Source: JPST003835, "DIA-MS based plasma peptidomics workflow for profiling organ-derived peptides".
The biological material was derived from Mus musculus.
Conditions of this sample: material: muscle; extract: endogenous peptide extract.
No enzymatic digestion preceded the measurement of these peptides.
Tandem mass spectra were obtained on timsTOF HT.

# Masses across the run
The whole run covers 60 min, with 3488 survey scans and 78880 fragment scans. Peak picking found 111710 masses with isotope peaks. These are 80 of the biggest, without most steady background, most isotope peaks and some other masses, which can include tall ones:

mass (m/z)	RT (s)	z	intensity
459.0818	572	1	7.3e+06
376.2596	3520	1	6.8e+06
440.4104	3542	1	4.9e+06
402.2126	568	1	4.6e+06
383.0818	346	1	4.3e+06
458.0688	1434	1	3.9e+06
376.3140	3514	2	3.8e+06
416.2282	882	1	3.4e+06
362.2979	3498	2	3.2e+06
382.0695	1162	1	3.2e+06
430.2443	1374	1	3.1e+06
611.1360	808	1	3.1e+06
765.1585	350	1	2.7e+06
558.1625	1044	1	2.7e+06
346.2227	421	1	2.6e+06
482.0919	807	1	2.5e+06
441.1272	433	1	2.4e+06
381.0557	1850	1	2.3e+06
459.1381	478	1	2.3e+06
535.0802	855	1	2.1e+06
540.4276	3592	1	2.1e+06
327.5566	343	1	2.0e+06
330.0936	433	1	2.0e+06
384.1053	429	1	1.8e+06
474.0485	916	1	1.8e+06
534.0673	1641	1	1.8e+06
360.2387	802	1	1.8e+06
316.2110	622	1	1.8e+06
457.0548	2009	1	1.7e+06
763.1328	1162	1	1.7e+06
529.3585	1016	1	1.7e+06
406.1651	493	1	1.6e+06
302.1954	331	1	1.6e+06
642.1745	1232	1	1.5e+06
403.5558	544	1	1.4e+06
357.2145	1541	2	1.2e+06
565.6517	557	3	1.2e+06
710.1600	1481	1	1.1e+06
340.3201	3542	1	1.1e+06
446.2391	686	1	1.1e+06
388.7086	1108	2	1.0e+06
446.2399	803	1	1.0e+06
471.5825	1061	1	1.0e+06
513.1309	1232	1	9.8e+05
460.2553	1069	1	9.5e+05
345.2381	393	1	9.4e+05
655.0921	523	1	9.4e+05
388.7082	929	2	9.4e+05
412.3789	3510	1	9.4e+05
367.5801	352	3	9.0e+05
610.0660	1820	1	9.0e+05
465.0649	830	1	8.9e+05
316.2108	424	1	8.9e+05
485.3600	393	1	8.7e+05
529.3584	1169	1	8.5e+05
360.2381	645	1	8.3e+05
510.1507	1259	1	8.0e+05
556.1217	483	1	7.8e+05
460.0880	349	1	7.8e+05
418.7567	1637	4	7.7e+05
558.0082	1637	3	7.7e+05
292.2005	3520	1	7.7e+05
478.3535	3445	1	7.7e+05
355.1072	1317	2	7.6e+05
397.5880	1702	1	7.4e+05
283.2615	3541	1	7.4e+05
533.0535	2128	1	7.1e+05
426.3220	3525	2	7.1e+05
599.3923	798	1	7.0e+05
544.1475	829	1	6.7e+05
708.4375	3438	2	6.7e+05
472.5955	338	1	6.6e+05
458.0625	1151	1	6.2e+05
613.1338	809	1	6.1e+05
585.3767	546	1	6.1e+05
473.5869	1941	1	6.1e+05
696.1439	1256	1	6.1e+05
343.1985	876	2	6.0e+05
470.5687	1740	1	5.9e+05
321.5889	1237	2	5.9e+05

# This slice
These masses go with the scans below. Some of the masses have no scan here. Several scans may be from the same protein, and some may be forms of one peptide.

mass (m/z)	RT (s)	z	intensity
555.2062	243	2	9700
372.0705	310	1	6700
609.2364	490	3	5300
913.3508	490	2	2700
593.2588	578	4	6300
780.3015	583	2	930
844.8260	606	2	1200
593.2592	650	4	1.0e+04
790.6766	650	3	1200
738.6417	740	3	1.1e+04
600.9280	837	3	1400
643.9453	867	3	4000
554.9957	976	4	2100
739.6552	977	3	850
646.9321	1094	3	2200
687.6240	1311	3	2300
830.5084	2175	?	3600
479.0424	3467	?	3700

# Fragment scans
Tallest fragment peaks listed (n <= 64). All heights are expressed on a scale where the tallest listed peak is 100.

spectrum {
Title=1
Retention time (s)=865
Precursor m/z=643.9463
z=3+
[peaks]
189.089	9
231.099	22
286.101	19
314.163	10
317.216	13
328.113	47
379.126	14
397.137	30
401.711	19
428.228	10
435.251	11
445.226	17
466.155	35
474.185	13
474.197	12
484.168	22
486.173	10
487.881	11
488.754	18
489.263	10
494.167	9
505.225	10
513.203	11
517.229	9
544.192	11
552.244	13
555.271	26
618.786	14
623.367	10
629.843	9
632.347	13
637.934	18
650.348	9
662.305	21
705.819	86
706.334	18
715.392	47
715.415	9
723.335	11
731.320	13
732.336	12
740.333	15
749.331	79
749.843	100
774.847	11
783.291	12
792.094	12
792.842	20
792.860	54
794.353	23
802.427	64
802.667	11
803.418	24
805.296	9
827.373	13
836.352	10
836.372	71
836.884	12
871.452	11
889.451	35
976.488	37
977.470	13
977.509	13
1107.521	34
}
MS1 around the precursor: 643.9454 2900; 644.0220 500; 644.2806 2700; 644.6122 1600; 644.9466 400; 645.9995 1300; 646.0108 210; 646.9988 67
Annotated peaks:
317.216 → y3
715.392 → y7
802.427 → y8
401.711 → y8^2+
889.451 → y9
445.226 → y9^2+
976.488 → y10
488.754 → y10^2+
1107.521 → y11
618.786 → y12^2+
662.305 → y13^2+
705.819 → y14^2+
749.331 → y15^2+
792.860 → y16^2+
836.372 → y17^2+
871.452 → y9-18
740.333 → y15-18^2+
827.373 → y17-18^2+
328.113 → b3-18
805.296 → b8-18
231.099 → a2
637.934 → p-18^3+
Interpretation: EESSSSSEMSSSGGHFGLK
Confidence: 0.99
Source protein: Seminal vesicle secretory protein 5 (Svs5, P30933)

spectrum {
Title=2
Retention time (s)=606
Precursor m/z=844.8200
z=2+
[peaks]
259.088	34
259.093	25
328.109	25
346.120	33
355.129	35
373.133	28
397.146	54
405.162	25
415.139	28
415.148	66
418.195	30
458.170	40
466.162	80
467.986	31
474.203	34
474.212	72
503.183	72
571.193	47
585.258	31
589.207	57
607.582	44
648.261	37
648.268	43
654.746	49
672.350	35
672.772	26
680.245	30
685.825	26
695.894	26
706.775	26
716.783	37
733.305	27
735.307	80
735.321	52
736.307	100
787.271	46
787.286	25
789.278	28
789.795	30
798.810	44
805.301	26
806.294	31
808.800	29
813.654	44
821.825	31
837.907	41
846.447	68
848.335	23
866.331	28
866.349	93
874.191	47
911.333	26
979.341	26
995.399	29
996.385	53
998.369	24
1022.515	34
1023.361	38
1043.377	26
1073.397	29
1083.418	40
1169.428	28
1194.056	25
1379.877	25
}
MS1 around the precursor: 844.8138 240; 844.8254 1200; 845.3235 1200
Against scan 1, this peptide measures about 241.19 Da lighter. Moved by the same mass: scan 1's y7 to 474.212 (y5 here), y9 to 648.268 (y7 here), y10 to 735.307 (y8 here), y11 to 866.349 (y9 here).
Annotated peaks:
474.212 → y5
648.268 → y7
735.307 → y8
866.349 → y9
995.399 → y10
259.093 → b2
346.120 → b3
848.335 → y9-18
706.775 → y15-18^2+
328.109 → b3-18
415.148 → b4-18
589.207 → b6-18
1023.361 → b10-18
Interpretation: EESSSSSEMSSSGGHFG
Confidence: 0.90
Source protein: Seminal vesicle secretory protein 5 (Svs5, P30933)

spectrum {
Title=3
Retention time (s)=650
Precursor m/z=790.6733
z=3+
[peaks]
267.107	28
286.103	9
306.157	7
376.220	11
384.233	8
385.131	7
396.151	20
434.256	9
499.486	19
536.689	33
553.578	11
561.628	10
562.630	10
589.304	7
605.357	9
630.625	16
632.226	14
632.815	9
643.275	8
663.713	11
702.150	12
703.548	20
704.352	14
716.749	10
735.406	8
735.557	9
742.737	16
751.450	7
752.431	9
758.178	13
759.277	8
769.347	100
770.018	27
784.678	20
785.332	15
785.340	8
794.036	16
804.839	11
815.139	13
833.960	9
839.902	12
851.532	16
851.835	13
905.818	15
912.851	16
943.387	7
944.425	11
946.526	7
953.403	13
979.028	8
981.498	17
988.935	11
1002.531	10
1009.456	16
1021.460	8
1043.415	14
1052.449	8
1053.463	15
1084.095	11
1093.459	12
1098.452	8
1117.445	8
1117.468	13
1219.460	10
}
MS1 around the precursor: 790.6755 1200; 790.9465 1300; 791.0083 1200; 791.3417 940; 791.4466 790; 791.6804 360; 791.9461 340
Annotated peaks:
306.157 → y2
434.256 → y3
376.220 → y6^2+
1002.531 → y9
944.425 → y18^2+
1052.449 → y20^2+
267.107 → b2
396.151 → b3
1098.452 → b21^2+
632.226 → b12-18^2+
784.678 → p-18^3+
Interpretation: HEESSSSSEM[Oxidation]SSSGGHFGLKMR
Confidence: 0.90
Source protein: Seminal vesicle secretory protein 5 (Svs5, P30933)

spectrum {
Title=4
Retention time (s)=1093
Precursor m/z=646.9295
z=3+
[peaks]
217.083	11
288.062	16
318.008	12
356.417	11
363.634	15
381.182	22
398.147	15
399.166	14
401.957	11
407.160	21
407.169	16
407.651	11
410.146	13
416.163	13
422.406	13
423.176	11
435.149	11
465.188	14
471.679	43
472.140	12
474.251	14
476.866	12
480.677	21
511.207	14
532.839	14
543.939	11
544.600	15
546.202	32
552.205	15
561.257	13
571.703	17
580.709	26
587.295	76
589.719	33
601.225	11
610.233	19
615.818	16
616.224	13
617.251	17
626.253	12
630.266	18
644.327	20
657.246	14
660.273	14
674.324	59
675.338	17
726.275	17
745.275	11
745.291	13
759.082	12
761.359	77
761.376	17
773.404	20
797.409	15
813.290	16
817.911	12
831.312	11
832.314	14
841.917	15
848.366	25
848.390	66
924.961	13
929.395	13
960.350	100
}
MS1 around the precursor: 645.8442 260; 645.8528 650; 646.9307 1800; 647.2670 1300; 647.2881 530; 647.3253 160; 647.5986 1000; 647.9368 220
Annotated peaks:
587.295 → y6
674.324 → y7
761.359 → y8
381.182 → y8^2+
848.390 → y9
657.246 → b6
831.312 → b8
416.163 → b8^2+
960.350 → b9
480.677 → b9^2+
546.202 → b10^2+
589.719 → b11^2+
552.205 → b5-18
726.275 → b7-18
363.634 → b7-18^2+
813.290 → b8-18
407.160 → b8-18^2+
471.679 → b9-18^2+
580.709 → b11-18^2+
217.083 → int. ES
Interpretation: HEESSSSSEMSSSGGHFGL
Confidence: 0.90
Source protein: Seminal vesicle secretory protein 5 (Svs5, P30933)

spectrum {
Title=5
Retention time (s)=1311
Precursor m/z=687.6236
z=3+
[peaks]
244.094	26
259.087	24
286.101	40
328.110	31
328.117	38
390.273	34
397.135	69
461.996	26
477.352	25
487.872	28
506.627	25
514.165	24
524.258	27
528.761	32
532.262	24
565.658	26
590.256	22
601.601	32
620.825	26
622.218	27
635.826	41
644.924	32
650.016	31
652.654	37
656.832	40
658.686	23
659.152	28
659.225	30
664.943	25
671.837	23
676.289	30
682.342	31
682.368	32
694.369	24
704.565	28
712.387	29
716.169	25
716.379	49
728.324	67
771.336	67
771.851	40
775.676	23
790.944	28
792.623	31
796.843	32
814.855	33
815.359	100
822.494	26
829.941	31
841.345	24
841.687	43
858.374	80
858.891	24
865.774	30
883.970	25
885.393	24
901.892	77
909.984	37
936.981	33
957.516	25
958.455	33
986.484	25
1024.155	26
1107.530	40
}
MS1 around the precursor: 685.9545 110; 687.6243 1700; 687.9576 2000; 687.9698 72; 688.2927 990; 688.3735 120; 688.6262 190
Relative to scan 1, the neutral mass is about 131.03 Da heavier. Shifted by that mass, divided by the ion's charge: scan 1's y10 to 1107.530 (y11 here), y14^2+ to 771.336 (y15^2+ here), y15^2+ to 814.855 (y16^2+ here), y16^2+ to 858.374 (y17^2+ here), y17^2+ to 901.892 (y18^2+ here).
Annotated peaks:
1107.530 → y11
771.336 → y15^2+
814.855 → y16^2+
858.374 → y17^2+
901.892 → y18^2+
328.117 → b3-18
Interpretation: EESSSSSEMSSSGGHFGLKM
Confidence: 0.90
Source protein: Seminal vesicle secretory protein 5 (Svs5, P30933)

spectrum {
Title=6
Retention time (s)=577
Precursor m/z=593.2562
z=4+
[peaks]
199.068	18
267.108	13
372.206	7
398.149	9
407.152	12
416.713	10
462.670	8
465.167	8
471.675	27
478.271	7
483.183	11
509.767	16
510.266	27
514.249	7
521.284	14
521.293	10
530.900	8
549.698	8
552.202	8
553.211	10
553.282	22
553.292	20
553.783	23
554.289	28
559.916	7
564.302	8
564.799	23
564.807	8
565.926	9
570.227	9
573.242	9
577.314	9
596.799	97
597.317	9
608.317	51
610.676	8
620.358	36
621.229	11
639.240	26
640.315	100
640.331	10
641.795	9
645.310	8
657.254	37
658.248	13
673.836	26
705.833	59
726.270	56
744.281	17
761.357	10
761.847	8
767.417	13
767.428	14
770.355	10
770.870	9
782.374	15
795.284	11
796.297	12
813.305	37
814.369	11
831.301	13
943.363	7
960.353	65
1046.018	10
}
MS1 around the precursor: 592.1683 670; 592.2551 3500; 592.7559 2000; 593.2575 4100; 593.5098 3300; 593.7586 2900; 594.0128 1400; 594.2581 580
Against scan 4, this peptide measures about 431.23 Da heavier. The peaks in common include scan 4's b6, b8 and b9. Moved by the same mass, divided by the ion's charge: scan 4's y8^2+ to 596.799 (y11^2+ here).
Annotated peaks:
620.358 → y5
767.428 → y6
509.767 → y9^2+
553.282 → y10^2+
596.799 → y11^2+
640.315 → y12^2+
705.833 → y13^2+
770.355 → y14^2+
267.108 → b2
483.183 → b4
657.254 → b6
744.281 → b7
831.301 → b8
960.353 → b9
521.284 → y10-64^2+
564.799 → y11-64^2+
608.317 → y12-64^2+
673.836 → y13-64^2+
761.357 → y14-18^2+
761.847 → y14-17^2+
465.167 → b4-18
552.202 → b5-18
639.240 → b6-18
726.270 → b7-18
813.305 → b8-18
407.152 → b8-18^2+
471.675 → b9-18^2+
553.783 → y10^2+ iso1
554.289 → y10^2+ iso2
Interpretation: HEESSSSSEMSSSGGHFGLKM[Oxidation]R
Confidence: 0.99
Source protein: Seminal vesicle secretory protein 5 (Svs5, P30933)

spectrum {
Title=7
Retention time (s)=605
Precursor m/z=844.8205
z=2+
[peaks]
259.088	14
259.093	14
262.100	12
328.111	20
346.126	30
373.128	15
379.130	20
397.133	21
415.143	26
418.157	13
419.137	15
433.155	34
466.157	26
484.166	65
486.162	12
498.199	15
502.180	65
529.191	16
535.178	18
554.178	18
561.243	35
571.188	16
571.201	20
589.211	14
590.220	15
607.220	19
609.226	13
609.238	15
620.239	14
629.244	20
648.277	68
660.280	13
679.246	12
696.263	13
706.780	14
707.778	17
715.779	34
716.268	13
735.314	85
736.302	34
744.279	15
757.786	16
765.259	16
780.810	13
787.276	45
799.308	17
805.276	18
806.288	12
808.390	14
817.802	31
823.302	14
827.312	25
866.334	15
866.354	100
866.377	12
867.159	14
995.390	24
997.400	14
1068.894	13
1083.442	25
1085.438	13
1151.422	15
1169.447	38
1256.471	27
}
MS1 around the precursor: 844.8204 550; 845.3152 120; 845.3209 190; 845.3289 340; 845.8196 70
The same precursor as scan 2 and at about the same time. The peaks in common include that scan's b2, b3, y7, y8, y9 and y10.
Annotated peaks:
561.243 → y6
648.277 → y7
735.314 → y8
866.354 → y9
995.390 → y10
498.199 → y10^2+
1169.447 → y12
1256.471 → y13
715.779 → y15^2+
259.093 → b2
346.126 → b3
433.155 → b4
607.220 → b6
823.302 → b8
706.780 → y15-18^2+
328.111 → b3-18
415.143 → b4-18
502.180 → b5-18
589.211 → b6-18
805.276 → b8-18
Interpretation: EESSSSSEMSSSGGHFG
Confidence: 0.99
Source protein: Seminal vesicle secretory protein 5 (Svs5, P30933)

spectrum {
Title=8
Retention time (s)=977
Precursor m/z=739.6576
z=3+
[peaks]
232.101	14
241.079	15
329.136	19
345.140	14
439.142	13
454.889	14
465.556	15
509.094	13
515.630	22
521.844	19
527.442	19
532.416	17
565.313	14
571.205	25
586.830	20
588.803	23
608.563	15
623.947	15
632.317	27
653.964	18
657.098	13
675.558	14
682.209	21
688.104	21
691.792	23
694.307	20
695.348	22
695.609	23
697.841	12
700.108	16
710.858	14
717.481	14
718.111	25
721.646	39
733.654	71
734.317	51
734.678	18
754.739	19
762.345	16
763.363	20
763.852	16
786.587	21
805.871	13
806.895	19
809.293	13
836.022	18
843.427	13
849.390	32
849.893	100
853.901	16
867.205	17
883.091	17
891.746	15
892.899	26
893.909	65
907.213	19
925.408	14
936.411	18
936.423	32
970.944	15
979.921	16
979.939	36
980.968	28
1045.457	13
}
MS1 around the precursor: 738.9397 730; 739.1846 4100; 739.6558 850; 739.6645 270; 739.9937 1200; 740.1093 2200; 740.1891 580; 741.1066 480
Relative to scan 5, this peptide measures about 156.10 Da heavier. Moved by the same mass, divided by the ion's charge: that scan's y15^2+ to 849.390 (y16^2+ here), y16^2+ to 892.899 (y17^2+ here), y17^2+ to 936.423 (y18^2+ here), y18^2+ to 979.939 (y19^2+ here).
Annotated peaks:
588.803 → y11^2+
632.317 → y12^2+
697.841 → y13^2+
762.345 → y14^2+
805.871 → y15^2+
849.390 → y16^2+
892.899 → y17^2+
936.423 → y18^2+
979.939 → y19^2+
970.944 → y19-18^2+
241.079 → b2-18
733.654 → p-18^3+
Interpretation: EESSSSSEMSSSGGHFGLKMR
Confidence: 0.90
Source protein: Seminal vesicle secretory protein 5 (Svs5, P30933)

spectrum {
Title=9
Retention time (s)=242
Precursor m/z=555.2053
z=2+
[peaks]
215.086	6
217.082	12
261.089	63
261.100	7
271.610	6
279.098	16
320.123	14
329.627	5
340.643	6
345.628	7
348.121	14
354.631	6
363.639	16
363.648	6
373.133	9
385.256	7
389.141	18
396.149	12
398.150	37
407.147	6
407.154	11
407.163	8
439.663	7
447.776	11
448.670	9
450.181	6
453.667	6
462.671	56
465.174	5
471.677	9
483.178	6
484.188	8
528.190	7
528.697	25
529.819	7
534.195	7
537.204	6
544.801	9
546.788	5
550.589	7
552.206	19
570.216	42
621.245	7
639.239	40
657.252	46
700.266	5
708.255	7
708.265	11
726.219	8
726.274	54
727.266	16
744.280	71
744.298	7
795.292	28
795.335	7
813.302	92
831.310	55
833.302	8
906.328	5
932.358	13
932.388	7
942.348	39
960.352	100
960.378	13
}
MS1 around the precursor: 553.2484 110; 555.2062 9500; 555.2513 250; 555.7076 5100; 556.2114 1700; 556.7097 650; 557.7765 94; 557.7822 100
Compared with scan 4, the neutral mass is about 829.37 Da lighter. The peaks in common include scan 4's b6, b8 and b9.
Annotated peaks:
279.098 → y2
396.149 → b3
483.178 → b4
570.216 → b5
657.252 → b6
744.280 → b7
831.310 → b8
960.352 → b9
261.089 → y2-18
348.121 → y3-18
465.174 → b4-18
552.206 → b5-18
639.239 → b6-18
320.123 → b6-18^2+
726.274 → b7-18
363.639 → b7-18^2+
813.302 → b8-18
407.154 → b8-18^2+
942.348 → b9-18
471.677 → b9-18^2+
932.358 → a9
217.082 → int. ES
Interpretation: HEESSSSSEM
Confidence: 0.99
Source protein: Seminal vesicle secretory protein 5 (Svs5, P30933)

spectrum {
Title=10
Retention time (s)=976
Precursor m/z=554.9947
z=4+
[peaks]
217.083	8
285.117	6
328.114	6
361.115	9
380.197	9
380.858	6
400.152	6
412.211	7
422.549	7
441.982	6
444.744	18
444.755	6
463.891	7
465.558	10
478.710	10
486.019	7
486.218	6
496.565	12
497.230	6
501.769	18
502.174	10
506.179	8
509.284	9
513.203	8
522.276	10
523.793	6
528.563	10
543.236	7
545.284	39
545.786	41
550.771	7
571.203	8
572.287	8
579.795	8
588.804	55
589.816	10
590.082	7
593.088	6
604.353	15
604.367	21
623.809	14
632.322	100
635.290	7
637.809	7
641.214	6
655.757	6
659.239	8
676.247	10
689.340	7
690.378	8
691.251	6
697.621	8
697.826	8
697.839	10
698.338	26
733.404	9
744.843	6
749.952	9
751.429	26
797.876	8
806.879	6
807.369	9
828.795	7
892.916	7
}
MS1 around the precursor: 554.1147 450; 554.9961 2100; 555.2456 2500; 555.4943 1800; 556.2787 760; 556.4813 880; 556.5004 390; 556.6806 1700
Same neutral mass as scan 8, at another charge and at about the same time. Shared peaks include scan 8's y11^2+, y12^2+, y13^2+ and y17^2+.
Annotated peaks:
604.353 → y5
751.429 → y6
444.744 → y7^2+
501.769 → y9^2+
545.284 → y10^2+
588.804 → y11^2+
632.322 → y12^2+
697.839 → y13^2+
465.558 → y13^3+
892.916 → y17^2+
579.795 → y11-18^2+
623.809 → y12-17^2+
328.114 → b3-18
502.174 → b5-18
676.247 → b7-18
217.083 → int. ES
545.786 → y10^2+ iso1
Interpretation: EESSSSSEMSSSGGHFGLKMR
Confidence: 0.90
Source protein: Seminal vesicle secretory protein 5 (Svs5, P30933)

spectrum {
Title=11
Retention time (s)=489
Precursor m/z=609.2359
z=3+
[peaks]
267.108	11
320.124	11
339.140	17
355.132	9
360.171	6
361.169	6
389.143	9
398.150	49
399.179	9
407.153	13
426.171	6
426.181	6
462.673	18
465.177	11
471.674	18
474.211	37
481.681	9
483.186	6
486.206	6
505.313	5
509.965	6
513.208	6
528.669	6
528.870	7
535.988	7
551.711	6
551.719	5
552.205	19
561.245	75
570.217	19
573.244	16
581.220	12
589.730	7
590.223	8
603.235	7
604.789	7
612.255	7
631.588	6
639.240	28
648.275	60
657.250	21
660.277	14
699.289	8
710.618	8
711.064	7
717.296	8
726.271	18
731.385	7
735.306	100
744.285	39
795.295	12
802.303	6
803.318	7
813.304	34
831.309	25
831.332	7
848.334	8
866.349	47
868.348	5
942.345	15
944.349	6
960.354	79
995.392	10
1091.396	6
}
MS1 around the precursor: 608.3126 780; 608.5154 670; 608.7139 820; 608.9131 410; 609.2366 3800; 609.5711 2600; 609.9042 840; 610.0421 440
Compared with scan 4, this peptide measures about 113.08 Da lighter. Recurring here: that scan's b6, b8 and b9. Shifted by that mass: scan 4's y6 to 474.211 (y5 here), y7 to 561.245 (y6 here), y8 to 648.275 (y7 here), y9 to 735.306 (y8 here).
Annotated peaks:
360.171 → y3
474.211 → y5
561.245 → y6
648.275 → y7
735.306 → y8
866.349 → y9
995.392 → y10
267.108 → b2
483.186 → b4
570.217 → b5
657.250 → b6
744.285 → b7
831.309 → b8
960.354 → b9
1091.396 → b10
802.303 → b16^2+
399.179 → y4-18
717.296 → y8-18
848.334 → y9-18
465.177 → b4-18
552.205 → b5-18
639.240 → b6-18
320.124 → b6-18^2+
726.271 → b7-18
813.304 → b8-18
407.153 → b8-18^2+
942.345 → b9-18
471.674 → b9-18^2+
803.318 → a8
603.235 → p-18^3+
339.140 → int. SGGH
Interpretation: HEESSSSSEMSSSGGHFG
Confidence: 0.99
Source protein: Seminal vesicle secretory protein 5 (Svs5, P30933)

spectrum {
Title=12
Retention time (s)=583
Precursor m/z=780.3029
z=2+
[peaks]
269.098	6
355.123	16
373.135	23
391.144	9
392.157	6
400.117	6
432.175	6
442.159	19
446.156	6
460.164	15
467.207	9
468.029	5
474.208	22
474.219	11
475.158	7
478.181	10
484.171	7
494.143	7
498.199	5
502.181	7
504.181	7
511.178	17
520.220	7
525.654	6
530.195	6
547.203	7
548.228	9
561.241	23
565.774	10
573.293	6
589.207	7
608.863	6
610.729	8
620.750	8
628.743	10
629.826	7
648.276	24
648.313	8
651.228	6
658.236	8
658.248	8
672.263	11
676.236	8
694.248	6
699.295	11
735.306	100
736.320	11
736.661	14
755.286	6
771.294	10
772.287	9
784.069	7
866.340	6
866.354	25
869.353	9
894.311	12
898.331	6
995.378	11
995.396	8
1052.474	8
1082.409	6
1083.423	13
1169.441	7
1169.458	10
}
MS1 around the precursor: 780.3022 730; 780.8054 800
Relative to scan 2, this peptide measures about 129.03 Da lighter. Recurring here: that scan's y5, y7, y8, y9 and y10.
Annotated peaks:
474.208 → y5
561.241 → y6
648.276 → y7
735.306 → y8
866.340 → y9
995.396 → y10
498.199 → y10^2+
1082.409 → y11
1169.458 → y12
628.743 → y13^2+
672.263 → y14^2+
391.144 → b4
478.181 → b5
694.248 → b7
373.135 → b4-18
460.164 → b5-18
547.203 → b6-18
676.236 → b7-18
894.311 → b9-18
771.294 → p-18^2+
Interpretation: ESSSSSEMSSSGGHFG
Confidence: 0.99
Source protein: Seminal vesicle secretory protein 5 (Svs5, P30933)

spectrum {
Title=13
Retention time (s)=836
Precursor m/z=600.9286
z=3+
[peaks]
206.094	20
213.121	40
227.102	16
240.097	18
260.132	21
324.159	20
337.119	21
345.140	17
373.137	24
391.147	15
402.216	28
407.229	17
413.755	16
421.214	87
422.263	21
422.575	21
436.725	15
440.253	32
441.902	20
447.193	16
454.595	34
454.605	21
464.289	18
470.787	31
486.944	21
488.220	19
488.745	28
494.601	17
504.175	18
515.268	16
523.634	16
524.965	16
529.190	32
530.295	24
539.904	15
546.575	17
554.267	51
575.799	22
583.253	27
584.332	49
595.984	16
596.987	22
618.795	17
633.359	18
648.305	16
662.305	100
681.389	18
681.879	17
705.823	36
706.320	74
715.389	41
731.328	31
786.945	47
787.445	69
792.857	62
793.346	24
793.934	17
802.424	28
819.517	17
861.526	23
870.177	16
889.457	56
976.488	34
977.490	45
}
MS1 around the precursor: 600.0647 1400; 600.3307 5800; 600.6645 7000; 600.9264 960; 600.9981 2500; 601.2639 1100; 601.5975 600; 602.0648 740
Relative to scan 1, the neutral mass is about 129.05 Da lighter. Shared peaks include that scan's y8, y9, y10, y10^2+, y12^2+, y13^2+, y14^2+ and y16^2+.
Annotated peaks:
464.289 → y4
715.389 → y7
802.424 → y8
889.457 → y9
976.488 → y10
488.745 → y10^2+
554.267 → y11^2+
618.795 → y12^2+
662.305 → y13^2+
705.823 → y14^2+
792.857 → y16^2+
391.147 → b4
373.137 → b4-18
Interpretation: ESSSSSEMSSSGGHFGLK
Confidence: 0.99
Source protein: Seminal vesicle secretory protein 5 (Svs5, P30933)

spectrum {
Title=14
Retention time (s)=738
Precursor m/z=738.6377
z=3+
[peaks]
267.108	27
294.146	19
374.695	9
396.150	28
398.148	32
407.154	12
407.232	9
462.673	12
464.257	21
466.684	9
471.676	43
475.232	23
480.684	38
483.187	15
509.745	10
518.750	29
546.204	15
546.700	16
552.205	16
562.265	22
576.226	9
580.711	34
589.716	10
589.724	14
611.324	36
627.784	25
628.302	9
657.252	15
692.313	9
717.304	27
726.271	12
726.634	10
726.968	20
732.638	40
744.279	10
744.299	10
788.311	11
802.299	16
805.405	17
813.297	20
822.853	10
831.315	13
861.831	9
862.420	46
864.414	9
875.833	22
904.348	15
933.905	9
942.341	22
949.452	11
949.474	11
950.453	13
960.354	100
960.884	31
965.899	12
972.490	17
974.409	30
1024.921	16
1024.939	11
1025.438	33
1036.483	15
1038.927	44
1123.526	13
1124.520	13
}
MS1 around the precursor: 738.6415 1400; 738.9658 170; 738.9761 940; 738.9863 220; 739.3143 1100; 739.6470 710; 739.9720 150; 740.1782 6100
Against scan 6, the neutral mass is about 156.10 Da lighter. Recurring here: scan 6's b2, b4, b6, b7, b8 and b9. Shifted by that mass, divided by the ion's charge: that scan's y5 to 464.257 (y4 here), y6 to 611.324 (y5 here), y10^2+ to 475.232 (y9^2+ here), y11^2+ to 518.750 (y10^2+ here), y12^2+ to 562.265 (y11^2+ here).
Annotated peaks:
294.146 → y2
407.232 → y3
464.257 → y4
611.324 → y5
374.695 → y6^2+
805.405 → y7
862.420 → y8
949.452 → y9
475.232 → y9^2+
1036.483 → y10
518.750 → y10^2+
1123.526 → y11
562.265 → y11^2+
627.784 → y12^2+
692.313 → y13^2+
822.853 → y16^2+
974.409 → y19^2+
1038.927 → y20^2+
267.108 → b2
396.150 → b3
483.187 → b4
657.252 → b6
744.279 → b7
831.315 → b8
960.354 → b9
480.684 → b9^2+
546.204 → b10^2+
589.716 → b11^2+
802.299 → b16^2+
875.833 → b17^2+
904.348 → b18^2+
960.884 → b19^2+
1024.939 → b20^2+
972.490 → y10-64
509.745 → y10-18^2+
965.899 → y19-17^2+
552.205 → b5-18
726.271 → b7-18
813.297 → b8-18
407.154 → b8-18^2+
942.341 → b9-18
471.676 → b9-18^2+
580.711 → b11-18^2+
717.304 → p-64^3+
732.638 → p-18^3+
546.700 → b10^2+ iso1
1124.520 → y11 iso1
Interpretation: HEESSSSSEMSSSGGHFGLKM[Oxidation]
Confidence: 0.99
Source protein: Seminal vesicle secretory protein 5 (Svs5, P30933)

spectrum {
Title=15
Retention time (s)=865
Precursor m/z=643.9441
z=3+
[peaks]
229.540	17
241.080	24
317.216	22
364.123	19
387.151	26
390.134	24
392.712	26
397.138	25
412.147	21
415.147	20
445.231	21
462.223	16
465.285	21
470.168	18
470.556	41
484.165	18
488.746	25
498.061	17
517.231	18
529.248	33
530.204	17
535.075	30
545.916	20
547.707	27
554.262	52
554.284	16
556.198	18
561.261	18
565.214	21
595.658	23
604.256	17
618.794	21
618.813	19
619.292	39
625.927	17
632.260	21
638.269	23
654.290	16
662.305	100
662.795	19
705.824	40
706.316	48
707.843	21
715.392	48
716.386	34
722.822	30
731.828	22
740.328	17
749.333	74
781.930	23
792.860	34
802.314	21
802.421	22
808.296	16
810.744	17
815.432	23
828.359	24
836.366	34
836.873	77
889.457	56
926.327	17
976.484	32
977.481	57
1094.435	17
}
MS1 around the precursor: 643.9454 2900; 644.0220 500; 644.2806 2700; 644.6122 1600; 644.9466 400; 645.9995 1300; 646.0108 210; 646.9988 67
The same precursor as scan 1 and at about the same time. Recurring here: scan 1's y10, y10^2+, y12^2+, y13^2+, y14^2+, y15^2+, y16^2+ and y17^2+.
Annotated peaks:
317.216 → y3
715.392 → y7
802.421 → y8
889.457 → y9
445.231 → y9^2+
976.484 → y10
488.746 → y10^2+
554.262 → y11^2+
618.794 → y12^2+
662.305 → y13^2+
705.824 → y14^2+
749.333 → y15^2+
792.860 → y16^2+
836.366 → y17^2+
392.712 → y8-18^2+
740.328 → y15-18^2+
241.080 → b2-18
415.147 → b4-18
638.269 → p-17^3+
Interpretation: EESSSSSEMSSSGGHFGLK
Confidence: 0.99
Source protein: Seminal vesicle secretory protein 5 (Svs5, P30933)

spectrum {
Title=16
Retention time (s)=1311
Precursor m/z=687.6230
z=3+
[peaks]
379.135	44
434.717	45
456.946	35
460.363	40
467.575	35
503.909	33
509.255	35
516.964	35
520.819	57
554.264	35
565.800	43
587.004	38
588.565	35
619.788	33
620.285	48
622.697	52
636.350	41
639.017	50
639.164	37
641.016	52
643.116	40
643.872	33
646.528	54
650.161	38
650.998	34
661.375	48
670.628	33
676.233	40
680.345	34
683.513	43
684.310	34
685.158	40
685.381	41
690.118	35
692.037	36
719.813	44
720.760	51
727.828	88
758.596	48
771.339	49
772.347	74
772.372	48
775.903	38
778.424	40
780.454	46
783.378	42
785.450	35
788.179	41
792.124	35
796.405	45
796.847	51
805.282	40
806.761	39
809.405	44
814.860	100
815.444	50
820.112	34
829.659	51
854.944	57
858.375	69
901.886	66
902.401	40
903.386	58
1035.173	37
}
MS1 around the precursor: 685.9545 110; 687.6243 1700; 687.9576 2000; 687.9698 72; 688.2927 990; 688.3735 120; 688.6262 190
The same precursor as scan 5 and at about the same time. Shared peaks include scan 5's y15^2+, y16^2+, y17^2+ and y18^2+.
Annotated peaks:
554.264 → y11^2+
619.788 → y12^2+
684.310 → y13^2+
727.828 → y14^2+
771.339 → y15^2+
814.860 → y16^2+
858.375 → y17^2+
901.886 → y18^2+
772.372 → y7-17
676.233 → b7-18
805.282 → b8-18
620.285 → y12^2+ iso1
Interpretation: EESSSSSEMSSSGGHFGLKM
Confidence: 0.90
Source protein: Seminal vesicle secretory protein 5 (Svs5, P30933)

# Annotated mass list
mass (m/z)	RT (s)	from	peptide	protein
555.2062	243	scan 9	HEESSSSSEM	Svs5
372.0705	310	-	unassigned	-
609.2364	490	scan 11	HEESSSSSEMSSSGGHFG	Svs5
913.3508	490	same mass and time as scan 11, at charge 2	HEESSSSSEMSSSGGHFG	Svs5
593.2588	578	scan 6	HEESSSSSEMSSSGGHFGLKM[Oxidation]R	Svs5
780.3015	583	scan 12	ESSSSSEMSSSGGHFG	Svs5
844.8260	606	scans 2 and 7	EESSSSSEMSSSGGHFG	Svs5
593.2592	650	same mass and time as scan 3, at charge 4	HEESSSSSEM[Oxidation]SSSGGHFGLKMR	Svs5
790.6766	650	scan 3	HEESSSSSEM[Oxidation]SSSGGHFGLKMR	Svs5
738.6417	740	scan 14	HEESSSSSEMSSSGGHFGLKM[Oxidation]	Svs5
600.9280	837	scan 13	ESSSSSEMSSSGGHFGLK	Svs5
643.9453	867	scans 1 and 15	EESSSSSEMSSSGGHFGLK	Svs5
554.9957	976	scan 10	EESSSSSEMSSSGGHFGLKMR	Svs5
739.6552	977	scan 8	EESSSSSEMSSSGGHFGLKMR	Svs5
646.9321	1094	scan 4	HEESSSSSEMSSSGGHFGL	Svs5
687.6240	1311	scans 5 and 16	EESSSSSEMSSSGGHFGLKM	Svs5
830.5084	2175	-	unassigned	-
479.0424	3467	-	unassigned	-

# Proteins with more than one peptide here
- Scans 1, 2, 3, 4, 5, 6, 7, 8, 9, 10, 11, 12, 13, 14, 15 and 16: 11 peptides of Seminal vesicle secretory protein 5 (Svs5, P30933). These scans cover residues 80-101 of its 122 residues.